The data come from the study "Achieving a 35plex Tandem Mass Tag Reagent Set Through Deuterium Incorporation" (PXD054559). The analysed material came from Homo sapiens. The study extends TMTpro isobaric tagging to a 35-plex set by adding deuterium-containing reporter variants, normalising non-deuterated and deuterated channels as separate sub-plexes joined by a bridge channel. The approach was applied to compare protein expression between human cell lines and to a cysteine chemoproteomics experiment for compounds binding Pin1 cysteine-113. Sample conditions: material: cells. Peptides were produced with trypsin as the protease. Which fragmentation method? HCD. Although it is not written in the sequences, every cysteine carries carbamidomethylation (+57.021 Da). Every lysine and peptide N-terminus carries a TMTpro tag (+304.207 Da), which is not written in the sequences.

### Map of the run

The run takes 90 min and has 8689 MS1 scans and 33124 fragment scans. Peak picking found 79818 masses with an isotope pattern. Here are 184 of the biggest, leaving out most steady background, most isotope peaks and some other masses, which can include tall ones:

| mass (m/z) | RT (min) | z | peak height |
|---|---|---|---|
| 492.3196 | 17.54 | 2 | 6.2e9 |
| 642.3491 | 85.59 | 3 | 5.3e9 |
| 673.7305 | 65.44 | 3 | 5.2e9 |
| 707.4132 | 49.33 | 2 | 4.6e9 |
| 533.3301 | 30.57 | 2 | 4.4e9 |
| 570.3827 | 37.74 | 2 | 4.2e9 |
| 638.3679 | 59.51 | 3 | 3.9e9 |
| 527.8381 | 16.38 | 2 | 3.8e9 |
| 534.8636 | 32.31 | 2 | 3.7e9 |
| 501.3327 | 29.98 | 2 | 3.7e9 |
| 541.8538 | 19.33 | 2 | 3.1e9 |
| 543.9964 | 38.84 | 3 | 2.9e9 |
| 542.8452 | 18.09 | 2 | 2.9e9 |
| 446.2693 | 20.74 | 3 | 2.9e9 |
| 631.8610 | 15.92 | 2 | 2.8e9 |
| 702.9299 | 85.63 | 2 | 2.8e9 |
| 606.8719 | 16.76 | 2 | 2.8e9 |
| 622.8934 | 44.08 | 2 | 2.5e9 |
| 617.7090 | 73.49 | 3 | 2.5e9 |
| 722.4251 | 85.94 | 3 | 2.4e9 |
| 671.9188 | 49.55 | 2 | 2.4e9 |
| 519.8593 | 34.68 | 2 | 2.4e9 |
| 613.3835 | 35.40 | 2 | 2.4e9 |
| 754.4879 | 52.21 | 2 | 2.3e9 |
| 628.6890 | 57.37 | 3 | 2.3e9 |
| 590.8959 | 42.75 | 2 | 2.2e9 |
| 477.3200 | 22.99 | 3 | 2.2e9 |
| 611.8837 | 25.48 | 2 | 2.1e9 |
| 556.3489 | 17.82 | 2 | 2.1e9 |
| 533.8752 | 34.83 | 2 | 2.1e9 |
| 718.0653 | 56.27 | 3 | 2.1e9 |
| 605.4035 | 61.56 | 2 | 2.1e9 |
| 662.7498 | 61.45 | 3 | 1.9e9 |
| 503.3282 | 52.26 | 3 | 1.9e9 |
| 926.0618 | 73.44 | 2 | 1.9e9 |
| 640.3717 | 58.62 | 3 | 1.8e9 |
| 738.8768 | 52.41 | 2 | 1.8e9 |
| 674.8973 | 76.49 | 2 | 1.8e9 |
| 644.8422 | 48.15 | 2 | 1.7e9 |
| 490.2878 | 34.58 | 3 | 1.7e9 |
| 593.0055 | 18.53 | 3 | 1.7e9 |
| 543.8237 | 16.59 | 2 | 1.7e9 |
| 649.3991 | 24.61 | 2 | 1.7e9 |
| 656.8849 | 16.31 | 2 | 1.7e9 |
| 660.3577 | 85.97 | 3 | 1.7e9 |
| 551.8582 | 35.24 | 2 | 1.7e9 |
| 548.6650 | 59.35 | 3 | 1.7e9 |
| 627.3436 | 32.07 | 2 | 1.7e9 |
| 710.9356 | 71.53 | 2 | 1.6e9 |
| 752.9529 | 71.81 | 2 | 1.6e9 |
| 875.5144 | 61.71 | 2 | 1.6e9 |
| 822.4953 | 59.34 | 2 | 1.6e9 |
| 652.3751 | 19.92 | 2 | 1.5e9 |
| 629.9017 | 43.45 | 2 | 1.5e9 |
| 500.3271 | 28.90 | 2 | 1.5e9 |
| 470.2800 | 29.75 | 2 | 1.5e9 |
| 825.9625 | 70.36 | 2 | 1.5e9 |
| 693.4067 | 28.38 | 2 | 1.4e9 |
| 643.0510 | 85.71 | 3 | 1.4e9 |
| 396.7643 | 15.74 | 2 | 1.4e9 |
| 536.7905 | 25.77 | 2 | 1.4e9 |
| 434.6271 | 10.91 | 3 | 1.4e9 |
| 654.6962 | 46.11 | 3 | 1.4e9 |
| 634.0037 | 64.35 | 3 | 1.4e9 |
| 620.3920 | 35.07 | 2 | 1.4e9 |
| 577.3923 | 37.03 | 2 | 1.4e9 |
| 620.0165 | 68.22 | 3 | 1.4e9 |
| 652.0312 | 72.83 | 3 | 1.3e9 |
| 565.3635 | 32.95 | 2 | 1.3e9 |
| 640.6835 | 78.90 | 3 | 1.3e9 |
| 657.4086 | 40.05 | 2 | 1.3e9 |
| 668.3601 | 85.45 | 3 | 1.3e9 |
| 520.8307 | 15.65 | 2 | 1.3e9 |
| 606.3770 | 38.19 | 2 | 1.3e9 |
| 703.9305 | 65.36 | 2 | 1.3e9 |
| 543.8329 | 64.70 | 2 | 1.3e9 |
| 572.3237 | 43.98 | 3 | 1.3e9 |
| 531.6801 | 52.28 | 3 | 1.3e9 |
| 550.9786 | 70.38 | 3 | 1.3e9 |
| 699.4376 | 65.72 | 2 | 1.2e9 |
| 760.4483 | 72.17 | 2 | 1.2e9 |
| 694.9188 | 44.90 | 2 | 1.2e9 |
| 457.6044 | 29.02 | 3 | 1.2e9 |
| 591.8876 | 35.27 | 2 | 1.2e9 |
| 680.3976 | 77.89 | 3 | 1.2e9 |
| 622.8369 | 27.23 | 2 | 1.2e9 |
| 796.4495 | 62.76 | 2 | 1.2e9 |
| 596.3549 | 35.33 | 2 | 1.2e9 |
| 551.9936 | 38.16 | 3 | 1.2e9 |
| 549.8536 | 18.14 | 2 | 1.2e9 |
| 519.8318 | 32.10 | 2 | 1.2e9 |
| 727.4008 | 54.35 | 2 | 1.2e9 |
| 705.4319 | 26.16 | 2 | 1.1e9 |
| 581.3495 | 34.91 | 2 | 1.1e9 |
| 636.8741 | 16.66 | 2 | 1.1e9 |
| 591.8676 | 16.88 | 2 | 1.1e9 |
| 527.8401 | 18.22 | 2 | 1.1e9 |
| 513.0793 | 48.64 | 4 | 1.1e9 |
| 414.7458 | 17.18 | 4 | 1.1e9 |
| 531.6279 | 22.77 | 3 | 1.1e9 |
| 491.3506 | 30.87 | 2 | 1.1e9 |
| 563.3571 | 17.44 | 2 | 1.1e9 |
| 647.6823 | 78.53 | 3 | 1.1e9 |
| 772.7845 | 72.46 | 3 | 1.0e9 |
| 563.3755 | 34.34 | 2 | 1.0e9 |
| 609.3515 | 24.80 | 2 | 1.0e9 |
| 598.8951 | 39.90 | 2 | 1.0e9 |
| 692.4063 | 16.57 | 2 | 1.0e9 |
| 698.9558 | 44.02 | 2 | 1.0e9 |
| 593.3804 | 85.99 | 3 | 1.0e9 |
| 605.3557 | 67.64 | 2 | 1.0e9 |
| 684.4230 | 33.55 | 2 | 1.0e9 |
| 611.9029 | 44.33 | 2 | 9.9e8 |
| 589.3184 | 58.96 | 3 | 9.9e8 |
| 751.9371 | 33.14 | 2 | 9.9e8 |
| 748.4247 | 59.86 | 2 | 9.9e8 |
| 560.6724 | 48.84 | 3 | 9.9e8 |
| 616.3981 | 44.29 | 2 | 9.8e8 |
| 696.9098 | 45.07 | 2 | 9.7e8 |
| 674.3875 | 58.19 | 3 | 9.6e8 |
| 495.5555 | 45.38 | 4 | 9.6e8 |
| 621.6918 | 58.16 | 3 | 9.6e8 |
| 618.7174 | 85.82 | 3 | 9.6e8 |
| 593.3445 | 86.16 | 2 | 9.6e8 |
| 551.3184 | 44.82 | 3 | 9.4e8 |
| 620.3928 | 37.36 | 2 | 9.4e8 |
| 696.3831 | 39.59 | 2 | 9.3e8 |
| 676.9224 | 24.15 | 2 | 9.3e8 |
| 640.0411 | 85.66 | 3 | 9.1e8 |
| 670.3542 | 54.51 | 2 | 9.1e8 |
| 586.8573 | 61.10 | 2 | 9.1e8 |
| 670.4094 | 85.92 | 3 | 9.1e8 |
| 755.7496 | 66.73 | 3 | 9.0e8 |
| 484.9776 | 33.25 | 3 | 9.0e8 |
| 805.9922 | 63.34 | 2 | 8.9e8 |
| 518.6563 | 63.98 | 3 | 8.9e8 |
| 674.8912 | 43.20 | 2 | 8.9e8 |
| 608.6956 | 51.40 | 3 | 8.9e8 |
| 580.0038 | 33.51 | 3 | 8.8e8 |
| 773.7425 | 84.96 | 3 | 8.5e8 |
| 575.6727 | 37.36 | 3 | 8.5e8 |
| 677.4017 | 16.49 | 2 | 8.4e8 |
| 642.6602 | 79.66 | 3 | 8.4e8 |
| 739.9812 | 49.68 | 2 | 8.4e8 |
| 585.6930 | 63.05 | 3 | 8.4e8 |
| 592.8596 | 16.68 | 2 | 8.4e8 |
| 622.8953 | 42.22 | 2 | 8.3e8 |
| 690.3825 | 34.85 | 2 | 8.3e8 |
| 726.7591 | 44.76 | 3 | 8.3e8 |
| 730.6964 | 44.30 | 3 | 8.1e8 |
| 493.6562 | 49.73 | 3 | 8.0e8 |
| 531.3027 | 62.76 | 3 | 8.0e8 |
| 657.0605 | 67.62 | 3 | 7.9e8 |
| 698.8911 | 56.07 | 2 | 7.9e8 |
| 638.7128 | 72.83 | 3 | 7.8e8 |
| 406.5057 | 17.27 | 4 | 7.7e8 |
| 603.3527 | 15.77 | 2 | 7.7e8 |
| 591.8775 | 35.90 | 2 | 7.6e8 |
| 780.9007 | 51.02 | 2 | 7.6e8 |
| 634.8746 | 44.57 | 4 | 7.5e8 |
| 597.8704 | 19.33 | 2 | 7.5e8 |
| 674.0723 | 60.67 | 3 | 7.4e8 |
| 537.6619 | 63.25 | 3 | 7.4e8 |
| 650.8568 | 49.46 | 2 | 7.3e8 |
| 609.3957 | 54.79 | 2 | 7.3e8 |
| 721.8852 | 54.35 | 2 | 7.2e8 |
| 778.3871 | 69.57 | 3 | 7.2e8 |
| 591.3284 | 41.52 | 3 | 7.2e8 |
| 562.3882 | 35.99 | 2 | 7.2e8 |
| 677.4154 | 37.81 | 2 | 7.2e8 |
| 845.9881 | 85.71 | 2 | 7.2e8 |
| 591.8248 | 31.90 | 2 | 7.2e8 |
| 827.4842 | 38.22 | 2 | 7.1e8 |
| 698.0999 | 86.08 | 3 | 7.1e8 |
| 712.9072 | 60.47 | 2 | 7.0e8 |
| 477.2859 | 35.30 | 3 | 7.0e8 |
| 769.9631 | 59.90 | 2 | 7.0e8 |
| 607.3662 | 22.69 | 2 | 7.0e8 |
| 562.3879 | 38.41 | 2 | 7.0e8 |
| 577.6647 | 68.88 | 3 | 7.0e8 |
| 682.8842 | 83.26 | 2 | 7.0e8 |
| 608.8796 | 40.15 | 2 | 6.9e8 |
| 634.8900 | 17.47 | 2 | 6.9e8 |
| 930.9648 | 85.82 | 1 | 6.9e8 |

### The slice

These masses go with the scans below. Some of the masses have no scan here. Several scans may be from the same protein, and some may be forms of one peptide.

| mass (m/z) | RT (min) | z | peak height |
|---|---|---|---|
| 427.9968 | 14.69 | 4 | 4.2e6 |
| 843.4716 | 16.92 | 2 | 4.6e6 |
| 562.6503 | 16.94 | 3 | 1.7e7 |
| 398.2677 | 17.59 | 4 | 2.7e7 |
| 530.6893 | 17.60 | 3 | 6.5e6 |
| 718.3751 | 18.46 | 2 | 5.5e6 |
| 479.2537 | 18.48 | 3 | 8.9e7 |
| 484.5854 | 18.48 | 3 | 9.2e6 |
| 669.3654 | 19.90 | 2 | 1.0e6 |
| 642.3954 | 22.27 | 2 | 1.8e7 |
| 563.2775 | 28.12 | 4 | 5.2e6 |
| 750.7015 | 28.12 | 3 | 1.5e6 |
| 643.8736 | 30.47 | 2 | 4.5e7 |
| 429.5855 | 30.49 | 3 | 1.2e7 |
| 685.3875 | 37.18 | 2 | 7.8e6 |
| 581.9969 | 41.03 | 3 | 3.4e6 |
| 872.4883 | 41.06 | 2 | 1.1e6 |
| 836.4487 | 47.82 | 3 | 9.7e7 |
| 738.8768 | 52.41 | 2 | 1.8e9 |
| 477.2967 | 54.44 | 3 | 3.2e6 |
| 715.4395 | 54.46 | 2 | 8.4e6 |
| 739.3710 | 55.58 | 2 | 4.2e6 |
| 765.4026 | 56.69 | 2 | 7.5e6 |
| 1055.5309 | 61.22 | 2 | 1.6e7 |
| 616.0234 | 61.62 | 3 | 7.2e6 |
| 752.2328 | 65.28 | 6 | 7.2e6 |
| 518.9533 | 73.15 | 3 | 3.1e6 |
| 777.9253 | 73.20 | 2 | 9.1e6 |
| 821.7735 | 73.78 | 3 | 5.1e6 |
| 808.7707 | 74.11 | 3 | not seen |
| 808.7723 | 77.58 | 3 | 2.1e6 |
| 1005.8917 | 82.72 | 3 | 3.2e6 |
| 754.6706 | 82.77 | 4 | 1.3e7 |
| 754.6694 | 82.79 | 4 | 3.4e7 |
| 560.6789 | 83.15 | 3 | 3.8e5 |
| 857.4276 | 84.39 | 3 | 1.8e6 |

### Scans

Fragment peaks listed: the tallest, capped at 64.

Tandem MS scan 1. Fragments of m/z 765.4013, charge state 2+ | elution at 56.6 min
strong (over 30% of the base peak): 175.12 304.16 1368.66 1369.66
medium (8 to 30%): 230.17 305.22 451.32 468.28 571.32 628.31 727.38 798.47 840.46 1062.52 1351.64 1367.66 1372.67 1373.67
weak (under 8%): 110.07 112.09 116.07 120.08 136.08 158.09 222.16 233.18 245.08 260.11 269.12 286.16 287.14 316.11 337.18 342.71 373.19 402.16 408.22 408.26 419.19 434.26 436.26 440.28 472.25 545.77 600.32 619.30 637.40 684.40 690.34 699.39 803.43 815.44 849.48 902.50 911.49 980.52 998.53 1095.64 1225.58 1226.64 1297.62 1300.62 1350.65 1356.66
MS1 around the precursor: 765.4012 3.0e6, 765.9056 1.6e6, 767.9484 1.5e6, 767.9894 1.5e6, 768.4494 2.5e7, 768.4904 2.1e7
Matched peaks: 175.12 y1 +R | 304.16 y2 +E | 419.19 y3 +D | 619.30 y5 +SL | 690.34 y6 +A | 803.43 y7 +L | 902.50 y8 +V | 1062.52 y9 +C | 468.28 b1 +Y | 628.31 b2 +C | 727.38 b3 +V | 840.46 b4 +L | 911.49 b5 +A | 998.53 b6 +S | 1226.64 b8 +LD | 158.09 y1-17 | 287.14 y2-17 | 402.16 y3-17 | 980.52 b6-18 | 440.28 a1 | 600.32 a2 | 699.39 a3 | 245.08 int DE | 260.11 int CV | 373.19 int CVL | 112.09 imm R-17 | 136.08 imm Y | 305.22 intact tag
Likeliest peptide: YCVLASLDER 0.99
Source protein: Serine/threonine-protein kinase mTOR (MTOR, P42345)

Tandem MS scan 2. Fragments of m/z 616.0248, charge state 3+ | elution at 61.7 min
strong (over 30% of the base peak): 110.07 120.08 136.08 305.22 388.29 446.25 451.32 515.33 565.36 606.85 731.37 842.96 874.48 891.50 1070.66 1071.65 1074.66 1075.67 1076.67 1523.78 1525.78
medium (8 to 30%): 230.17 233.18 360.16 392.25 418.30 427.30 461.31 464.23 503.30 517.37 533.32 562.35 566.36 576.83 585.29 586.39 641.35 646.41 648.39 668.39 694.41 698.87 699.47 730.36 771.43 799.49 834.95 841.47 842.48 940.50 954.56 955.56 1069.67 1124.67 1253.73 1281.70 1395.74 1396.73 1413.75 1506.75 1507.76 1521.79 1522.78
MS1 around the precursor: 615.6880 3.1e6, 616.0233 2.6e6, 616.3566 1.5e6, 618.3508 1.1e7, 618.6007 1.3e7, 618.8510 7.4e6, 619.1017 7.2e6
Matched peaks: 451.32 y1 +K | 565.36 y2 +N | 694.41 y3 +E | 841.47 y4 +F | 954.56 y5 +L | 461.31 b1 +R | 891.50 b5 | 446.25 b5^2 | 515.33 b2-17 | 874.48 b5-17 | 360.16 int PFD | 120.08 imm F | 305.22 intact tag | 842.48 y4 M+1 | 955.56 y5 M+1
Likeliest peptide: RAPFDLFENK at M+1 0.90
Source protein: Heat shock protein HSP 90-beta (HSP90AB1, P08238) (or a close relative)

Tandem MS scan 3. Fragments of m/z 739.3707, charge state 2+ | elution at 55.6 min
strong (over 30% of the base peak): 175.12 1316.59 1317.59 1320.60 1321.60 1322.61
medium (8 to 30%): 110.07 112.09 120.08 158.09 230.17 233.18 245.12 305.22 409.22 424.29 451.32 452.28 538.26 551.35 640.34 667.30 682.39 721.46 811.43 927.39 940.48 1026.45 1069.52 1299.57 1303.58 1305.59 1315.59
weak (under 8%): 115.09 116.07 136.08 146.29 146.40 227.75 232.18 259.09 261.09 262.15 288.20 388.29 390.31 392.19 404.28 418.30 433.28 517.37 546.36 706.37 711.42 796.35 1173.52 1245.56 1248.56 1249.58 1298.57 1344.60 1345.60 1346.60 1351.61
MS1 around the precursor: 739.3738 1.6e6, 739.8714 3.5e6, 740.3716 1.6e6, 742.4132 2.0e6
Matched peaks: 175.12 y1 +R | 262.15 y2 +S | 409.22 y3 +F | 538.26 y4 +E | 667.30 y5 +E | 796.35 y6 +Q(+0.98) | 927.39 y7 +M | 1026.45 y8 +V | 452.28 b1 +F | 551.35 b2 +V | 682.39 b3 +M | 811.43 b4 +Q(+0.98) | 940.48 b5 +E | 1069.52 b6 +E | 158.09 y1-17 | 245.12 y2-17 | 392.19 y3-17 | 424.29 a1 | 112.09 imm R-17 | 120.08 imm F | 305.22 intact tag
Likeliest peptide: FVMQ(+0.98)EEFSR 0.99
Source protein: Protein disulfide-isomerase A3 (PDIA3, P30101)

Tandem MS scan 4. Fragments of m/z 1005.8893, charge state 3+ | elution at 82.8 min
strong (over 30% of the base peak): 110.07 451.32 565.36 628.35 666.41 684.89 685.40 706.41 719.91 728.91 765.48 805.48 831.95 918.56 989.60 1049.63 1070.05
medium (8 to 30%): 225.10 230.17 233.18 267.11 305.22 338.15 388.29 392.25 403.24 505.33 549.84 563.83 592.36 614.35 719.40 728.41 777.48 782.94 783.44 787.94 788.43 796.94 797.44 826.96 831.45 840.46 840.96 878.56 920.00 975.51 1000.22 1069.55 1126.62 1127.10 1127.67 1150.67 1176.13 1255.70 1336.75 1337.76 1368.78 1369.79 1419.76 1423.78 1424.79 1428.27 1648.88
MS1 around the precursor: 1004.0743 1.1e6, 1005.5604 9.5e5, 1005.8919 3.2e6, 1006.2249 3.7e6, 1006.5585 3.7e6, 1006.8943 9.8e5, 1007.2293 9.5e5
Matched peaks: 451.32 y1 +K | 565.36 y2 +N | 666.41 y3 +T | 765.48 y4 +V | 878.56 y5 +L | 1049.63 y7 +GN | 1150.67 y8 +T | 1336.75 y9 +W | 1423.78 y10 +S | 392.25 b1 +S | 505.33 b2 +L | 592.36 b3 +S | 706.41 b4 +N | 805.48 b5 +V | 918.56 b6 +I | 989.60 b7 +A | 563.83 b8^2 +H | 1255.70 b9 +E | 628.35 b9^2 | 1368.78 b10 +I | 684.89 b10^2 | 728.41 b11^2 +S | 796.94 b12^2 +H | 840.46 b13^2 +S | 1069.55 b17^2 | 719.40 b11-18^2 | 787.94 b12-18^2 | 831.45 b13-18^2 | 831.95 b13-17^2 | 975.51 b15-17^2 | 777.48 a5 | 1000.22 precursor-17^3 | 225.10 int SH | 267.11 int HE | 338.15 int AHE | 110.07 imm H | 305.22 intact tag | 685.40 b10^2 M+1 | 719.91 b11-18^2 M+1 | 728.91 b11^2 M+1 | 788.43 b12-18^2 M+1 | 797.44 b12^2 M+1 | 840.96 b13^2 M+1 | 1337.76 y9 M+1 | 1369.79 b10 M+1 | 1424.79 y10 M+1
Likeliest peptide: SLSNVIAHEISHSWTGNLVTNK 0.99
Source protein: Leukotriene A-4 hydrolase (LTA4H, P09960)

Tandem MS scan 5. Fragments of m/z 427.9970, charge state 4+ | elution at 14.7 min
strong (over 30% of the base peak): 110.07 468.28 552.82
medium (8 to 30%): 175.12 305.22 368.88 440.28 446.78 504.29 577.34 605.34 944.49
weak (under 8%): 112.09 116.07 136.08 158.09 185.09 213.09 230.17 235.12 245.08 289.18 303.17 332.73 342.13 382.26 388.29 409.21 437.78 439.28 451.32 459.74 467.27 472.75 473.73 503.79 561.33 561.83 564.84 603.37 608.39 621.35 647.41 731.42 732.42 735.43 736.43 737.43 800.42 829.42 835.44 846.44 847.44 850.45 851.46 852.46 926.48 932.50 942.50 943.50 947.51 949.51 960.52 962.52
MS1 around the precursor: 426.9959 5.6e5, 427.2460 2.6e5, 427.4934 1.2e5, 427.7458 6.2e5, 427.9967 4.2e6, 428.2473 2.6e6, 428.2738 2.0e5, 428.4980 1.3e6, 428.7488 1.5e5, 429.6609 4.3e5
Matched peaks: 175.12 y1 +R | 332.73 y3^2 +GK | 382.26 y4^2 +V | 446.78 y5^2 +E | 504.29 y6^2 +D | 552.82 y7^2 +P | 368.88 y7^3 | 621.35 y8^2 +H | 468.28 b1 +Y | 605.34 b2 +H | 303.17 b2^2 | 409.21 b4^2 +PD | 473.73 b5^2 +E | 158.09 y1-17 | 647.41 y3-17 | 437.78 y5-18^2 | 440.28 a1 | 577.34 a2 | 185.09 int PD-28 | 213.09 int PD | 235.12 int HP | 245.08 int DE | 342.13 int PDE | 110.07 imm H | 112.09 imm R-17 | 136.08 imm Y | 305.22 intact tag
Likeliest peptide: YHPDEVGKR 0.99
Source protein: Serrate RNA effector molecule homolog (SRRT, Q9BXP5)

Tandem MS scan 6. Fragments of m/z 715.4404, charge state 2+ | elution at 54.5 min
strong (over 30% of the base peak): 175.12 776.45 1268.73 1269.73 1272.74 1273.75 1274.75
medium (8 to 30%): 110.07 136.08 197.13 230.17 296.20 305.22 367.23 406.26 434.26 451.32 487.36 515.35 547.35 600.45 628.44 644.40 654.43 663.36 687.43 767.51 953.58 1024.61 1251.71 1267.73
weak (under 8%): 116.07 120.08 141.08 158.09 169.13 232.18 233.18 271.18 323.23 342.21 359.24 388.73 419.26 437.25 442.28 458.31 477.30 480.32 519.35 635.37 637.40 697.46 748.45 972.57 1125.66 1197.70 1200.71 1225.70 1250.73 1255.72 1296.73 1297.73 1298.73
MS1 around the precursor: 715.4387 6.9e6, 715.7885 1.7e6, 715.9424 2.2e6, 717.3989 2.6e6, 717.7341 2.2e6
Matched peaks: 175.12 y1 +R | 359.24 y3 +AI | 458.31 y4 +V | 654.43 y6 +PV | 767.51 y7 +I | 953.58 y9 +GE | 1024.61 y10 +A | 406.26 b1 +T | 477.30 b2 +A | 663.36 b4 +GE | 776.45 b5 +I | 972.57 b7 +PV | 158.09 y1-17 | 271.18 y2-17 | 342.21 y3-17 | 637.40 y6-17 | 635.37 a4 | 748.45 a5 | 296.20 int PVV | 367.23 int PVVA | 480.32 int PVVAI | 305.22 intact tag
Likeliest peptide: TAGEIPVVAIR 0.99
Source protein: Protein disulfide-isomerase A3 (PDIA3, P30101)

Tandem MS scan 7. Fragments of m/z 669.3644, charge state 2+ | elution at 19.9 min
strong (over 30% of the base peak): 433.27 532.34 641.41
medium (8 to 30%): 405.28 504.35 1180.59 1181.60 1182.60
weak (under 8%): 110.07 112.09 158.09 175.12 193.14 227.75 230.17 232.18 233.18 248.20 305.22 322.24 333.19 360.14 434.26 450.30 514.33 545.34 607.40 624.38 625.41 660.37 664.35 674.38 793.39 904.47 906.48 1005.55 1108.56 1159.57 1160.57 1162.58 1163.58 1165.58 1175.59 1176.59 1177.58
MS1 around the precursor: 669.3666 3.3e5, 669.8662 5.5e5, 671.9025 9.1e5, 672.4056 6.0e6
Matched peaks: 175.12 y1 +R | 333.19 y3 +AS | 545.34 y5 +LV | 674.38 y6 +E | 904.47 y8 +TE | 434.26 b1 +E | 664.35 b3 +TE | 793.39 b4 +E | 906.48 b5 +L | 158.09 y1-17 | 660.37 precursor-18^2 | 112.09 imm R-17 | 305.22 intact tag
Likeliest peptide: ETEELVASR 0.90
Source protein: Guanine nucleotide exchange protein SMCR8 (SMCR8, Q8TEV9)

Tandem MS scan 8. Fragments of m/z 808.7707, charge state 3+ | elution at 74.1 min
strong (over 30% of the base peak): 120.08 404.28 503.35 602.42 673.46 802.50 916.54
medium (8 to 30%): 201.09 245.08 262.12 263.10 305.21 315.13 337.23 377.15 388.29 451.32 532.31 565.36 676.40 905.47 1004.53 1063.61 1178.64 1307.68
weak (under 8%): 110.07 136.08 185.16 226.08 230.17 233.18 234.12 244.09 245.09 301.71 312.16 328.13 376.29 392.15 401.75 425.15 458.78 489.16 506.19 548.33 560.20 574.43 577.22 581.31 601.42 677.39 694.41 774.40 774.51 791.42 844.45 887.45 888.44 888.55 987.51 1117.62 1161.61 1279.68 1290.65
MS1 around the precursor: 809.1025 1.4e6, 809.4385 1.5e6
Matched peaks: 451.32 y1 +K | 565.36 y2 +N | 694.41 y3 +E | 791.42 y4 +N(-17.03) | 905.47 y5 +N | 1004.53 y6 +V | 1117.62 y7 +I | 404.28 b1 +V | 503.35 b2 +V | 602.42 b3 +V | 673.46 b4 +A | 802.50 b5 +E | 916.54 b6 +N | 1063.61 b7 +F | 1178.64 b8 +D | 1307.68 b9 +E | 676.40 y3-18 | 677.39 y3-17 | 774.40 y4-17 | 887.45 y5-18 | 888.44 y5-17 | 987.51 y6-17 | 1161.61 b8-17 | 1290.65 b9-17 | 376.29 a1 | 574.43 a3 | 774.51 a5 | 888.55 a6 | 1279.68 a9 | 201.09 int AE | 226.08 int EN-18 | 234.12 int NF-28 | 244.09 int EN | 245.08 int DE | 262.12 int NF | 263.10 int FD | 315.13 int AEN | 377.15 int NFD | 392.15 int FDE | 506.19 int ENFD | 120.08 imm F | 305.21 intact tag
Likeliest peptide: VVVAENFDEIVNN(-17.03)ENK 0.70
Source protein: Protein disulfide-isomerase A3 (PDIA3, P30101), if the peptide is right

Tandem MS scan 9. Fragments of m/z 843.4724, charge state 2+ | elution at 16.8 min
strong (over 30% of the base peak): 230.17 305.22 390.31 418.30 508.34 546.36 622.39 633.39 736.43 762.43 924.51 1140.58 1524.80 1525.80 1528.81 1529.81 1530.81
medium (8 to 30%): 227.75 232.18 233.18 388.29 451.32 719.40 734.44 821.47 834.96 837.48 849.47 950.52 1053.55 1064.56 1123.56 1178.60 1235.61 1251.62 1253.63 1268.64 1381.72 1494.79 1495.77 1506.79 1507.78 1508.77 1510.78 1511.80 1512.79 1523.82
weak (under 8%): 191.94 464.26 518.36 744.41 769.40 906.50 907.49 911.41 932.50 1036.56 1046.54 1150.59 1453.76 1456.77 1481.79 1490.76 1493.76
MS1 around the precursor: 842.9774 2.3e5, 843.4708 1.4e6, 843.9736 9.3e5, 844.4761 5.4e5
Matched peaks: 451.32 y1 +K | 508.34 y2 +G | 622.39 y3 +N | 736.43 y4 +N | 837.48 y5 +T | 924.51 y6 +S | 1053.55 y7 +E | 1140.58 y8 +S | 1268.64 y9 +Q | 418.30 b1 +L | 546.36 b2 +Q | 633.39 b3 +S | 762.43 b4 +E | 849.47 b5 +S | 950.52 b6 +T | 1064.56 b7 +N | 1178.60 b8 +N | 1235.61 b9 +G | 719.40 y4-17 | 906.50 y6-18 | 907.49 y6-17 | 1123.56 y8-17 | 1251.62 y9-17 | 744.41 b4-18 | 932.50 b6-18 | 1046.54 b7-18 | 390.31 a1 | 518.36 a2 | 734.44 a4 | 821.47 a5 | 1036.56 a7 | 834.96 precursor-17^2 | 305.22 intact tag
Likeliest peptide: LQSESTNNGK 0.99
Source protein: Exosome RNA helicase MTR4 (MTREX, P42285)

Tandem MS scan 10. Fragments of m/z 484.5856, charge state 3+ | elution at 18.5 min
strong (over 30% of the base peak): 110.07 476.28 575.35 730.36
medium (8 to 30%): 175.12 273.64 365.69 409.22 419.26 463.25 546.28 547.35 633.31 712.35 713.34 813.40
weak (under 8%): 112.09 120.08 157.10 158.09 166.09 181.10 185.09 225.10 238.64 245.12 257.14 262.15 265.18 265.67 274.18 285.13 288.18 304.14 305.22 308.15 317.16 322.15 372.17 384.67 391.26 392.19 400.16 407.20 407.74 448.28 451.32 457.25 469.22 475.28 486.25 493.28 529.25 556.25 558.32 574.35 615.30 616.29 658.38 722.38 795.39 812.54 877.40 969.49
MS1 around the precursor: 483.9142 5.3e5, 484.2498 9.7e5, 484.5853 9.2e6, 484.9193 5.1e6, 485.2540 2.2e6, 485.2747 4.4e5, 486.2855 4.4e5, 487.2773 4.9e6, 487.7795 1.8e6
Matched peaks: 175.12 y1 +R | 262.15 y2 +S | 409.22 y3 +F | 546.28 y4 +H | 273.64 y4^2 | 633.31 y5 +S | 317.16 y5^2 | 730.36 y6 +P | 365.69 y6^2 | 877.40 y7 +M(+15.99) | 419.26 b1 +N | 476.28 b2 +G | 575.35 b3 +V | 722.38 b4 +M(+15.99) | 158.09 y1-17 | 245.12 y2-17 | 392.19 y3-17 | 529.25 y4-17 | 615.30 y5-18 | 616.29 y5-17 | 308.15 y5-18^2 | 712.35 y6-18 | 713.34 y6-17 | 813.40 y7-64 | 969.49 y9-64 | 558.32 b3-17 | 658.38 b4-64 | 391.26 a1 | 448.28 a2 | 547.35 a3 | 463.25 precursor-64^3 | 157.10 int GV | 185.09 int PS | 225.10 int SH | 257.14 int HF-28 | 285.13 int HF | 304.14 int PSH-18 | 322.15 int PSH | 372.17 int SHF | 469.22 int PSHF | 556.25 int PSHFS | 110.07 imm H | 112.09 imm R-17 | 120.08 imm F | 305.22 intact tag
Likeliest peptide: NGVM(+15.99)PSHFSR 0.99
Source protein: Small ribosomal subunit protein eS19 (RPS19, P39019)

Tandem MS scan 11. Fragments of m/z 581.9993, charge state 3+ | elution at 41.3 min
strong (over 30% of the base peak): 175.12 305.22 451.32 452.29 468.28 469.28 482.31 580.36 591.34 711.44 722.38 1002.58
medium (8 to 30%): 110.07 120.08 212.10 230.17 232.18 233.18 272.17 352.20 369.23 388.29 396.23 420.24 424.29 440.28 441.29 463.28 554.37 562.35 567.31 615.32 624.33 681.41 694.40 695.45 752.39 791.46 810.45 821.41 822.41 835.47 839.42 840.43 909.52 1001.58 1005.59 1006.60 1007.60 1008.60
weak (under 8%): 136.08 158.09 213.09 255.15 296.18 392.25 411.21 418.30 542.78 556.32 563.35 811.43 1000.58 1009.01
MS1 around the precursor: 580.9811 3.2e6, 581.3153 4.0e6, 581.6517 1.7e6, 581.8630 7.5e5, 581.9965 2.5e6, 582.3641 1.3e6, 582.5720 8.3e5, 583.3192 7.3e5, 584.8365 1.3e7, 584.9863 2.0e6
Matched peaks: 451.32 y1 +K | 580.36 y2 +E | 681.41 y3 +T | 810.45 y4 +E | 909.52 y5 +V | 392.25 b1 +S | 463.28 b2 +A | 591.34 b3 +Q | 722.38 b4 +M | 835.47 b5 +I | 562.35 y2-18 | 563.35 a3 | 305.22 intact tag
Likeliest peptide: SAQMIVETEK 0.99
Source protein: F-actin-uncapping protein LRRC16A (CARMIL1, Q5VZK9)

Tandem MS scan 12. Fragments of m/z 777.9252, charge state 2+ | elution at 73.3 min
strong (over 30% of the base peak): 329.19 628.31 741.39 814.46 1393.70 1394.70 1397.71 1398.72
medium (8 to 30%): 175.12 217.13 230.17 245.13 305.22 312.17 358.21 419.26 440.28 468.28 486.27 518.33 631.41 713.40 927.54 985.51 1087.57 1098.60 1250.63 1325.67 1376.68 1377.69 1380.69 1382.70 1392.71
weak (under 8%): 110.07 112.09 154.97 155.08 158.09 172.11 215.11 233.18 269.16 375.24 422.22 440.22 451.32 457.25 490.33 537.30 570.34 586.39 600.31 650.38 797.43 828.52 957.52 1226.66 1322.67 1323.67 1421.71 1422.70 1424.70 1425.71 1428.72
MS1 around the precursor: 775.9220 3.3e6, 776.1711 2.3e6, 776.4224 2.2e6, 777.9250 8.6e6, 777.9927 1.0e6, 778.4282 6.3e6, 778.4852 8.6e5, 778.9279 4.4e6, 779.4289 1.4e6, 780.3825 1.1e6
Matched peaks: 175.12 y1 +R | 329.19 y3 +PG | 457.25 y4 +Q | 570.34 y5 +L | 814.46 y7 +PF | 927.54 y8 +L | 1087.57 y9 +C | 468.28 b1 +Y | 628.31 b2 +C | 741.39 b3 +L | 985.51 b5 +PF | 1098.60 b6 +L | 1226.66 b7 +Q | 158.09 y1-17 | 215.11 y2-17 | 312.17 y3-17 | 440.22 y4-17 | 797.43 y7-17 | 440.28 a1 | 600.31 a2 | 713.40 a3 | 957.52 a5 | 358.21 int LPF | 486.27 int PFLQ | 112.09 imm R-17 | 305.22 intact tag
Likeliest peptide: YCLPFLQPGR 0.99
Source protein: Exosome RNA helicase MTR4 (MTREX, P42285)

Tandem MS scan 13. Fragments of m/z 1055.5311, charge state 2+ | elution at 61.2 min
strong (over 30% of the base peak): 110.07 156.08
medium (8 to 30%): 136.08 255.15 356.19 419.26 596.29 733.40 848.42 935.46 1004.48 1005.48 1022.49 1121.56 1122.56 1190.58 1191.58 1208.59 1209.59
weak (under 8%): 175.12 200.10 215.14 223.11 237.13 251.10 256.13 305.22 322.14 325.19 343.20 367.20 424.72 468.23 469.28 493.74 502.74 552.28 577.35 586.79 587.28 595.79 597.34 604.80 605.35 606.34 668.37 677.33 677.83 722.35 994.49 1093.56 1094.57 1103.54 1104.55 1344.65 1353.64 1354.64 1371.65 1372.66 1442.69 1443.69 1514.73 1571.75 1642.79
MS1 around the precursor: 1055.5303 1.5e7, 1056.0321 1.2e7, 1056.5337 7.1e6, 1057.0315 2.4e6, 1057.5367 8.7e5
Matched peaks: 156.08 y1 +H | 255.15 y2 +V | 356.19 y3 +T | 469.28 y4 +L | 597.34 y6 +GA | 668.37 y7 +A | 419.26 b1 +N | 733.40 b3 +WQ | 848.42 b4 +D | 935.46 b5 +S | 1022.49 b6 +S | 1121.56 b7 +V | 1208.59 b8 +S | 1371.65 b9 +Y | 1442.69 b10 +A | 237.13 y2-18 | 1004.48 b6-18 | 1103.54 b7-18 | 1190.58 b8-18 | 1353.64 b9-18 | 577.35 a2 | 994.49 a6 | 1093.56 a7 | 200.10 int AAG | 215.14 int LT | 223.11 int SY-28 | 251.10 int SY | 322.14 int SYA | 343.20 int GALT | 110.07 imm H | 136.08 imm Y | 305.22 intact tag | 1005.48 b6-18 M+1 | 1094.57 a7 M+1 | 1104.55 b7-18 M+1 | 1122.56 b7 M+1 | 1191.58 b8-18 M+1 | 1209.59 b8 M+1 | 1354.64 b9-18 M+1 | 1372.66 b9 M+1
Likeliest peptide: NWQDSSVSYAAGALTVH 0.99
Source protein: Protein MEMO1 (MEMO1, Q9Y316)

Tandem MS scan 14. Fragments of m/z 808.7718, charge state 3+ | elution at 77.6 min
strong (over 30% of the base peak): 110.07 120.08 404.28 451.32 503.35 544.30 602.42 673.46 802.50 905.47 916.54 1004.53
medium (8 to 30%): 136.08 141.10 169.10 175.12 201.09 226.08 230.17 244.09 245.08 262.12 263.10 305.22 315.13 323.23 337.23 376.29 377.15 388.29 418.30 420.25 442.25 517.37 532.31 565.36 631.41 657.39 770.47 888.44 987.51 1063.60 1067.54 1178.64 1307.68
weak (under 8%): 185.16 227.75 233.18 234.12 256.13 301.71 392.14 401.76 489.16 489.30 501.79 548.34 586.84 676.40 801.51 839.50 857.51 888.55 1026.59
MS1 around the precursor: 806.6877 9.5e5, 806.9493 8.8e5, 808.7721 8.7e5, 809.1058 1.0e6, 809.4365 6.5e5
Matched peaks: 451.32 y1 +K | 565.36 y2 +N | 905.47 y5 +N(-17.03)NE | 1004.53 y6 +V | 404.28 b1 +V | 503.35 b2 +V | 602.42 b3 +V | 673.46 b4 +A | 802.50 b5 +E | 916.54 b6 +N | 1063.60 b7 +F | 1178.64 b8 +D | 1307.68 b9 +E | 548.34 y2-17 | 676.40 y3-18 | 888.44 y5-17 | 987.51 y6-17 | 376.29 a1 | 888.55 a6 | 201.09 int AE | 226.08 int EN-18 | 234.12 int NF-28 | 244.09 int EN | 245.08 int DE | 262.12 int NF | 263.10 int FD | 315.13 int AEN | 377.15 int NFD | 392.14 int FDE | 120.08 imm F | 305.22 intact tag
Likeliest peptide: VVVAENFDEIVN(-17.03)NENK 0.35 or VVVAENFDEIVNN(-17.03)ENK 0.35
The fragments leave the site open.
Source protein: Protein disulfide-isomerase A3 (PDIA3, P30101), if the peptide is right

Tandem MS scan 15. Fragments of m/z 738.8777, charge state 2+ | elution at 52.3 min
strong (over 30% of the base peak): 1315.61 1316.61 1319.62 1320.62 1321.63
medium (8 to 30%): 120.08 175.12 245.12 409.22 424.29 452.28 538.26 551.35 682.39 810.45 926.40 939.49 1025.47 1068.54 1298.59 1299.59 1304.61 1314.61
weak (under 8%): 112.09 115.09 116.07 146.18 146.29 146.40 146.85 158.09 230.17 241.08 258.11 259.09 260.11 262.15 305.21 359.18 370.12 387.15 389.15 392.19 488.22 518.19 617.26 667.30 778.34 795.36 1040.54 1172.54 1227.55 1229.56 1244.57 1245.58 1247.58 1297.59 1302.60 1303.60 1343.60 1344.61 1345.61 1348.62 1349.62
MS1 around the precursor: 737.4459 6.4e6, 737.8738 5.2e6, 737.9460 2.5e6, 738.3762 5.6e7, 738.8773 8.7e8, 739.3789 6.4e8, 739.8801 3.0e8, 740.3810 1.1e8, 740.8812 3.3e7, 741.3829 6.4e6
Compared with scan 3, this peptide measures about 0.99 Da lighter. Shared peaks include that scan's b1, b2, b3, y1, y2, y3, y4 and y5. Moved by the same mass: that scan's b4 to 810.45, b5 to 939.49, b6 to 1068.54, y6 to 795.36, y7 to 926.40.
Matched peaks: 175.12 y1 +R | 262.15 y2 +S | 409.22 y3 +F | 538.26 y4 +E | 667.30 y5 +E | 795.36 y6 +Q | 926.40 y7 +M | 1025.47 y8 +V | 452.28 b1 +F | 551.35 b2 +V | 682.39 b3 +M | 810.45 b4 +Q | 939.49 b5 +E | 1068.54 b6 +E | 158.09 y1-17 | 245.12 y2-17 | 392.19 y3-17 | 778.34 y6-17 | 424.29 a1 | 1040.54 a6 | 359.18 int VMQ | 387.15 int QEE | 389.15 int MQE | 488.22 int VMQE | 518.19 int MQEE | 112.09 imm R-17 | 120.08 imm F | 305.21 intact tag
Likeliest peptide: FVMQEEFSR 0.99
Source protein: Protein disulfide-isomerase A3 (PDIA3, P30101)

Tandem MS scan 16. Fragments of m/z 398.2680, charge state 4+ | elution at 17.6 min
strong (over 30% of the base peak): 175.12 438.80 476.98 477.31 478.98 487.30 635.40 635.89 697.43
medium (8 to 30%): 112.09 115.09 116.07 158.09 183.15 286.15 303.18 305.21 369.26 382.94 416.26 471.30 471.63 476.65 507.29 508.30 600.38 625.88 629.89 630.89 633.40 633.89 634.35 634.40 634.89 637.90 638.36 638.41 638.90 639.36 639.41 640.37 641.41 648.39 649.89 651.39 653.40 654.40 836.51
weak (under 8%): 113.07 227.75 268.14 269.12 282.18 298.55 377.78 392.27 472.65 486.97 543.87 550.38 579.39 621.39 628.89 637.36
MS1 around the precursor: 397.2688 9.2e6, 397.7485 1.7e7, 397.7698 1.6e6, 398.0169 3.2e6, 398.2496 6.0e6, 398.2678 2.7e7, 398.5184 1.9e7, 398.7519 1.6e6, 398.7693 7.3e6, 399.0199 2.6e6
Matched peaks: 175.12 y1 +R | 303.18 y2 +Q | 416.26 y3 +L | 487.30 y4 +A | 600.38 y5 +L | 697.43 y6 +P | 369.26 b1^2 +K | 298.55 b2^3 +R | 392.27 b5^3 +PLA | 472.65 b7^3 +LQ | 158.09 y1-17 | 286.15 y2-17 | 836.51 y7-17 | 438.80 b2-17^2 | 543.87 b4-17^2 | 579.39 b5-17^2 | 282.18 int PLA | 112.09 imm R-17 | 305.21 intact tag
Likeliest peptide: KRPLALQR 0.99
Source protein: U3 small nucleolar RNA-interacting protein 2 (RRP9, O43818)

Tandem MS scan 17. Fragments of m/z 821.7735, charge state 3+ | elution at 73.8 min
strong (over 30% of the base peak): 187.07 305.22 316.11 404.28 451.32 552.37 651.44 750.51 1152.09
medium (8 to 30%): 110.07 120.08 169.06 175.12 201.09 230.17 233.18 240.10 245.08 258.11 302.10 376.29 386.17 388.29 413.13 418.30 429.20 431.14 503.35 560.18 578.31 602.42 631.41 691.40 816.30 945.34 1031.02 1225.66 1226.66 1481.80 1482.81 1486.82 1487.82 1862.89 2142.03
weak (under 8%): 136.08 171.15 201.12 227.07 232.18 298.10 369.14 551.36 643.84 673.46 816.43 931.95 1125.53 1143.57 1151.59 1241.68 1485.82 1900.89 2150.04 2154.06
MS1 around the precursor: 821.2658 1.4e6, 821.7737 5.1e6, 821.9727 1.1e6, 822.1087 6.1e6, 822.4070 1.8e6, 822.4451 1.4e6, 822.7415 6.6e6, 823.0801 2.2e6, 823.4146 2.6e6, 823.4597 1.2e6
Matched peaks: 451.32 y1 +K | 404.28 b1 +V | 503.35 b2 +V | 602.42 b3 +V | 673.46 b4 +A | 376.29 a1 | 120.08 imm F | 305.22 intact tag
Likeliest peptide: VVVAENFDEIVNNENK, carrying a sodium ion in place of a proton (+21.982 Da) at an undetermined site 0.40
Source protein: Protein disulfide-isomerase A3 (PDIA3, P30101), if the peptide is right

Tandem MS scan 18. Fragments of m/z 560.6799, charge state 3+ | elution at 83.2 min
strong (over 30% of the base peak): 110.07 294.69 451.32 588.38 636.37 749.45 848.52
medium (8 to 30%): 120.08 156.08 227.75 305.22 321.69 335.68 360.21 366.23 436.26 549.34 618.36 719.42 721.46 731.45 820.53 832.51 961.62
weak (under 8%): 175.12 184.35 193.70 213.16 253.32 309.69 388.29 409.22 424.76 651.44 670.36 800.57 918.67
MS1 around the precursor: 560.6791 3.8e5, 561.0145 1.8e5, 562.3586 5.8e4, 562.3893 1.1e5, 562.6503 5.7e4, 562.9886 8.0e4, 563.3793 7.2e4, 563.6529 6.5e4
Matched peaks: 451.32 y1 +K | 588.38 y2 +H | 294.69 y2^2 | 719.42 y3 +M | 360.21 y3^2 | 832.51 y4 +L | 436.26 b1 +M | 549.34 b2 +L | 636.37 b3 +S | 749.45 b4 +L | 848.52 b5 +V | 961.62 b6 +L | 618.36 b3-18 | 731.45 b4-18 | 721.46 a4 | 820.53 a5 | 213.16 int LV | 110.07 imm H | 305.22 intact tag
Likeliest peptide: MLSLVLMHK 0.99
Source protein: Serine/threonine-protein kinase mTOR (MTOR, P42345)

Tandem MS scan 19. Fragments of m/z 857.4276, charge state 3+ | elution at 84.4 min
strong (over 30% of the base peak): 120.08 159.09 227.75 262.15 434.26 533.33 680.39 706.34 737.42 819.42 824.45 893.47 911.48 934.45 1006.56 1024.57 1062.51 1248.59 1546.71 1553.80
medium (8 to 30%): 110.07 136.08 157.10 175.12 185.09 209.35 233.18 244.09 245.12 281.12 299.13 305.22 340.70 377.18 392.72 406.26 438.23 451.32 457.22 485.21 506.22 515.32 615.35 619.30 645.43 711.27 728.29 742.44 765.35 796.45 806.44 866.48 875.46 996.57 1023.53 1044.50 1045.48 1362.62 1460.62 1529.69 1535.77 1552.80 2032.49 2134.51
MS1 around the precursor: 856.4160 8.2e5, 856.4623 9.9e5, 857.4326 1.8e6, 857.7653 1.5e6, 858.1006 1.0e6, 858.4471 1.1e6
Matched peaks: 175.12 y1 +R | 262.15 y2 +S | 377.18 y3 +D | 506.22 y4 +E | 619.30 y5 +L | 706.34 y6 +S | 819.42 y7 +I | 934.45 y8 +D | 1062.51 y9 +Q | 1248.59 y10 +W | 1362.62 y11 +N | 1546.71 y13 +PS | 434.26 b1 +E | 533.33 b2 +V | 680.39 b3 +F | 737.42 b4 +G | 824.45 b5 +S | 911.48 b6 +S | 1024.57 b7 +L | 245.12 y2-17 | 1044.50 y9-18 | 1045.48 y9-17 | 1529.69 y13-17 | 765.35 y13-17^2 | 515.32 b2-18 | 806.44 b5-18 | 893.47 b6-18 | 1006.56 b7-18 | 406.26 a1 | 796.45 a5 | 996.57 a7 | 157.10 int PS-28 | 185.09 int PS | 244.09 int QD | 281.12 int PSN-18 | 299.13 int PSN | 485.21 int PSNW | 120.08 imm F | 159.09 imm W | 305.22 intact tag
Likeliest peptide: EVFGSSLPSNWQDISLEDSR 0.99
Source protein: Large ribosomal subunit protein mL50 (MRPL50, Q8N5N7)

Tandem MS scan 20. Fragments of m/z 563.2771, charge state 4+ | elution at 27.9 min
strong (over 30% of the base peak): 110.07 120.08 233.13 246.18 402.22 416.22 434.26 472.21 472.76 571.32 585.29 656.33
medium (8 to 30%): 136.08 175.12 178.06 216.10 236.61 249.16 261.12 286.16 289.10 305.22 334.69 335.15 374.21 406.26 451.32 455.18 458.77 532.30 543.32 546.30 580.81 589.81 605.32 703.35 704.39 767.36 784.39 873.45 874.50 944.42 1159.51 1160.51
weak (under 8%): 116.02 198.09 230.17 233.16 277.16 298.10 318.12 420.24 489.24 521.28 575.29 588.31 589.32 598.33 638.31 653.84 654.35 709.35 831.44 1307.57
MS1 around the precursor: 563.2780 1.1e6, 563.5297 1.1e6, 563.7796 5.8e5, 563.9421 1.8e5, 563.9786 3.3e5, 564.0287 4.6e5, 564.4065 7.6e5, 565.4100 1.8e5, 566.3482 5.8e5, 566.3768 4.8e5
Matched peaks: 175.12 y1 +R | 335.15 y2 +C | 472.21 y3 +H | 236.61 y3^2 | 585.29 y4 +I | 656.33 y5 +A | 784.39 y6 +Q | 944.42 y7 +C | 1159.51 y9 +SQ | 434.26 b1 +E | 571.32 b2 +H | 286.16 b2^2 | 334.69 b3^2 +P | 831.44 b4 +Y | 416.22 b4^2 | 472.76 b5^2 +L | 546.30 b6^2 +F | 589.81 b7^2 +S | 653.84 b8^2 +Q | 318.12 y2-17 | 455.18 y3-17 | 767.36 y6-17 | 277.16 b2-18^2 | 580.81 b7-18^2 | 406.26 a1 | 543.32 a2 | 198.09 int SQ-18 | 216.10 int SQ | 233.13 int PY-28 | 261.12 int PY | 289.10 int QC | 298.10 int HC | 374.21 int PYL | 110.07 imm H | 120.08 imm F | 136.08 imm Y | 305.22 intact tag | 654.35 b8^2 M+1 | 1160.51 y9 M+1
Likeliest peptide: EHPYLFSQCQAIHCR 0.99
Source protein: Leukotriene A-4 hydrolase (LTA4H, P09960)

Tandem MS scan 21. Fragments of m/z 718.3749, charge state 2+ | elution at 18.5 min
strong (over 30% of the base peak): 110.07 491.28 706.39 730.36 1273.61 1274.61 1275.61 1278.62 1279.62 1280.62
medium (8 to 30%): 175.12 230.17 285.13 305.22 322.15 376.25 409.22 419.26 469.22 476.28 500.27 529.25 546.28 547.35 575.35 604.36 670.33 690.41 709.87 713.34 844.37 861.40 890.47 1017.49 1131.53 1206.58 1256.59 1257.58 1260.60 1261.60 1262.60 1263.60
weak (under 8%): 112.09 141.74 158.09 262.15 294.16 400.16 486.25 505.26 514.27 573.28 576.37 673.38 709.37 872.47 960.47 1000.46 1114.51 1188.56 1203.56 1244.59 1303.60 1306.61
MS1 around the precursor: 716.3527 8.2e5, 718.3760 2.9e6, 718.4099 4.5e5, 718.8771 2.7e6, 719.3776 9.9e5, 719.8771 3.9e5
Compared with scan 10, the neutral mass is about 16.00 Da lighter. Recurring here: that scan's b1, b2, b3, y1, y2, y3, y4 and y6. Moved by the same mass: that scan's b4 to 706.39, y7 to 861.40.
Matched peaks: 175.12 y1 +R | 262.15 y2 +S | 409.22 y3 +F | 546.28 y4 +H | 730.36 y6 +PS | 861.40 y7 +M | 960.47 y8 +V | 1017.49 y9 +G | 419.26 b1 +N | 476.28 b2 +G | 575.35 b3 +V | 706.39 b4 +M | 890.47 b6 +PS | 514.27 b7^2 +H | 158.09 y1-17 | 529.25 y4-17 | 713.34 y6-17 | 844.37 y7-17 | 1000.46 y9-17 | 872.47 b6-18 | 505.26 b7-18^2 | 547.35 a3 | 709.37 precursor-18^2 | 709.87 precursor-17^2 | 322.15 int PSH | 469.22 int PSHF | 110.07 imm H | 112.09 imm R-17 | 305.22 intact tag
Likeliest peptide: NGVMPSHFSR 0.99
Source protein: Small ribosomal subunit protein eS19 (RPS19, P39019)

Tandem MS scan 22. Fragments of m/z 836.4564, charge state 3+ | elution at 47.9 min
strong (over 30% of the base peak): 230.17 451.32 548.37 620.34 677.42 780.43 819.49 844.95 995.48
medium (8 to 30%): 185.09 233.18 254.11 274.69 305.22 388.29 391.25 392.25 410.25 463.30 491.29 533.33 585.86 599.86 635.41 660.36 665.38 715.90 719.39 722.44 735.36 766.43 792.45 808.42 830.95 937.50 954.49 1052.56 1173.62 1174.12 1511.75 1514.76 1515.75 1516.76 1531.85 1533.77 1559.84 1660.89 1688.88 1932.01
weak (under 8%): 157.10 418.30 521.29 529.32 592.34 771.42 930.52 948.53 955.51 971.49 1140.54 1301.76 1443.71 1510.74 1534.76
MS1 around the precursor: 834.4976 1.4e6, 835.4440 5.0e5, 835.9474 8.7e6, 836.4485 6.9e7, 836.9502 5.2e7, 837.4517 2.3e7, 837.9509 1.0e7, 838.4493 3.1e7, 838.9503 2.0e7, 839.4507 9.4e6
Matched peaks: 451.32 y1 +K | 548.37 y2 +P | 274.69 y2^2 | 635.41 y3 +S | 722.44 y4 +S | 819.49 y5 +P | 410.25 y5^2 | 948.53 y6 +E | 392.25 b1 +S | 521.29 b2 +E | 599.86 b8^2 | 665.38 b9^2 +M | 715.90 b10^2 +T | 1559.84 b11 +E | 780.43 b11^2 | 1688.88 b12 +E | 844.95 b12^2 | 930.52 y6-18 | 660.36 b3-17 | 955.51 b6-17 | 771.42 b11-18^2 | 971.49 b15-18^2 | 1531.85 a11 | 1660.89 a12 | 157.10 int PS-28 | 185.09 int PS | 305.22 intact tag
Likeliest peptide: SERPPTILMTEEPSSPK 0.90
Source protein: F-actin-uncapping protein LRRC16A (CARMIL1, Q5VZK9)

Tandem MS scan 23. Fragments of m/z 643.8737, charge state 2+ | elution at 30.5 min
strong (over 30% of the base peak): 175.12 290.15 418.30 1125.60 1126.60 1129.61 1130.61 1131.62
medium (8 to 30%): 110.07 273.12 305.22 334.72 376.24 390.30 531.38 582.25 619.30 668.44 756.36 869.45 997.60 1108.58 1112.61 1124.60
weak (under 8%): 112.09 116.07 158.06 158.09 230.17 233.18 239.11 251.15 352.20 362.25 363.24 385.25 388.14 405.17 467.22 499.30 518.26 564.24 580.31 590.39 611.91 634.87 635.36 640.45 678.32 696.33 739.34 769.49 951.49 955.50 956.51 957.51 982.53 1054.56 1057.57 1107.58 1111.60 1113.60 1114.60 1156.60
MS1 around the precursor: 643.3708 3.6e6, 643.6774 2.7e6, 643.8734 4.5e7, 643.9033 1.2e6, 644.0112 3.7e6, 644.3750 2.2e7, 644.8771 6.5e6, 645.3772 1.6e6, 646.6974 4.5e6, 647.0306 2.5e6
Matched peaks: 175.12 y1 +R | 290.15 y2 +D | 405.17 y3 +D | 518.26 y4 +L | 619.30 y5 +T | 756.36 y6 +H | 869.45 y7 +I | 418.30 b1 +L | 531.38 b2 +I | 668.44 b3 +H | 769.49 b4 +T | 385.25 b4^2 | 997.60 b6 +LD | 499.30 b6^2 | 1112.61 b7 +D | 158.09 y1-17 | 273.12 y2-17 | 388.14 y3-17 | 739.34 y6-17 | 376.24 b4-18^2 | 390.30 a1 | 640.45 a3 | 634.87 precursor-18^2 | 635.36 precursor-17^2 | 239.11 int HT | 251.15 int IH | 352.20 int IHT | 467.22 int HTLD | 110.07 imm H | 112.09 imm R-17 | 305.22 intact tag
Likeliest peptide: LIHTLDDR 0.99
Source protein: Serrate RNA effector molecule homolog (SRRT, Q9BXP5)

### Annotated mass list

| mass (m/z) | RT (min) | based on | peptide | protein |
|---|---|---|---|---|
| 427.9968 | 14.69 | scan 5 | YHPDEVGKR | SRRT |
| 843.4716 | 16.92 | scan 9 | LQSESTNNGK | MTREX |
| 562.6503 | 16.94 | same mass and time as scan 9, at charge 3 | LQSESTNNGK | MTREX |
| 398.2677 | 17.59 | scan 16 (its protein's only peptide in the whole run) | KRPLALQR | RRP9 (rests on one peptide) |
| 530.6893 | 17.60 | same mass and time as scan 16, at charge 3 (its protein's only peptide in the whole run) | KRPLALQR | RRP9 (rests on one peptide) |
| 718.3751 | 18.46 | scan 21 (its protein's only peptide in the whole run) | NGVMPSHFSR | RPS19 (rests on one peptide) |
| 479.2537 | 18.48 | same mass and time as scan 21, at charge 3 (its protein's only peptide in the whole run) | NGVMPSHFSR | RPS19 (rests on one peptide) |
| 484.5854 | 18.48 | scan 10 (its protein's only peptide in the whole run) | NGVM(+15.99)PSHFSR | RPS19 (rests on one peptide) |
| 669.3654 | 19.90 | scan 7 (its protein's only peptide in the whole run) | ETEELVASR | SMCR8 (rests on one peptide) |
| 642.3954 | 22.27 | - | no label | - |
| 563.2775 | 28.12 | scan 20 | EHPYLFSQCQAIHCR | LTA4H |
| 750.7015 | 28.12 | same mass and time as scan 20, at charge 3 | EHPYLFSQCQAIHCR | LTA4H |
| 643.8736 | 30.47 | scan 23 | LIHTLDDR | SRRT |
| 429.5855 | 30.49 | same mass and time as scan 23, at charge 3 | LIHTLDDR | SRRT |
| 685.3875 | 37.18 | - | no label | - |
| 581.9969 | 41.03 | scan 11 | SAQMIVETEK | CARMIL1 |
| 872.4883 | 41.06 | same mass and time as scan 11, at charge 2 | SAQMIVETEK | CARMIL1 |
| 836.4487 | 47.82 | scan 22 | SERPPTILMTEEPSSPK | CARMIL1 |
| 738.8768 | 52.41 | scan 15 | FVMQEEFSR | PDIA3 |
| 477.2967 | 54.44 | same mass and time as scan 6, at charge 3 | TAGEIPVVAIR | PDIA3 |
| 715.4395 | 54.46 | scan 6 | TAGEIPVVAIR | PDIA3 |
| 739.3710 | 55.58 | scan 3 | FVMQ(+0.98)EEFSR | PDIA3 |
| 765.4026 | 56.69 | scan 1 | YCVLASLDER | MTOR |
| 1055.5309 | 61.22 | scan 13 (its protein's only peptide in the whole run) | NWQDSSVSYAAGALTVH | MEMO1 (rests on one peptide) |
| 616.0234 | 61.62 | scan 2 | RAPFDLFENK at M+1 | HSP90AB1 (or a close relative) |
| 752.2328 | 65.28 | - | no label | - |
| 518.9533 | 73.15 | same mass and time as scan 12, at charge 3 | YCLPFLQPGR | MTREX |
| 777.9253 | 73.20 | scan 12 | YCLPFLQPGR | MTREX |
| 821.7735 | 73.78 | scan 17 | VVVAENFDEIVNNENK with a sodium ion in place of a proton (+21.982 Da); the site is not settled (only a guess) | PDIA3, if the peptide is right |
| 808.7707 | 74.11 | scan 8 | VVVAENFDEIVNN(-17.03)ENK (uncertain) | PDIA3, if the peptide is right |
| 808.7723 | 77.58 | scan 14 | VVVAENFDEIVN(-17.03)NENK (only a guess) | PDIA3, if the peptide is right |
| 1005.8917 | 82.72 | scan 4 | SLSNVIAHEISHSWTGNLVTNK | LTA4H |
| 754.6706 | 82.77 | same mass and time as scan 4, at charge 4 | SLSNVIAHEISHSWTGNLVTNK | LTA4H |
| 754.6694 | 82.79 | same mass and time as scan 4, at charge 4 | SLSNVIAHEISHSWTGNLVTNK | LTA4H |
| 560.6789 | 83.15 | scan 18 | MLSLVLMHK | MTOR |
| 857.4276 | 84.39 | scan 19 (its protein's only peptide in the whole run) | EVFGSSLPSNWQDISLEDSR | MRPL50 (rests on one peptide) |

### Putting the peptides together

- Scans 1 and 18: 2 peptides of Serine/threonine-protein kinase mTOR (MTOR, P42345). These scans cover residues 542-550 and 673-682 of its 2549 residues.
- Scans 3, 6 and 15: 2 peptides of Protein disulfide-isomerase A3 (PDIA3, P30101). These scans cover residues 319-329 and 336-344 of its 505 residues. Scans 8, 14 and 17 may belong here too.
- Scans 4 and 20: 2 peptides of Leukotriene A-4 hydrolase (LTA4H, P09960). These scans cover residues 128-142 and 289-310 of its 611 residues.
- Scans 5 and 23: 2 peptides of Serrate RNA effector molecule homolog (SRRT, Q9BXP5). These scans cover residues 201-209 and 527-534 of its 876 residues.
- Scans 9 and 12: 2 peptides of Exosome RNA helicase MTR4 (MTREX, P42285). These scans cover residues 52-61 and 649-658 of its 1042 residues.
- Scans 11 and 22: 2 peptides of F-actin-uncapping protein LRRC16A (CARMIL1, Q5VZK9). These scans cover residues 81-90 and 1080-1096 of its 1371 residues.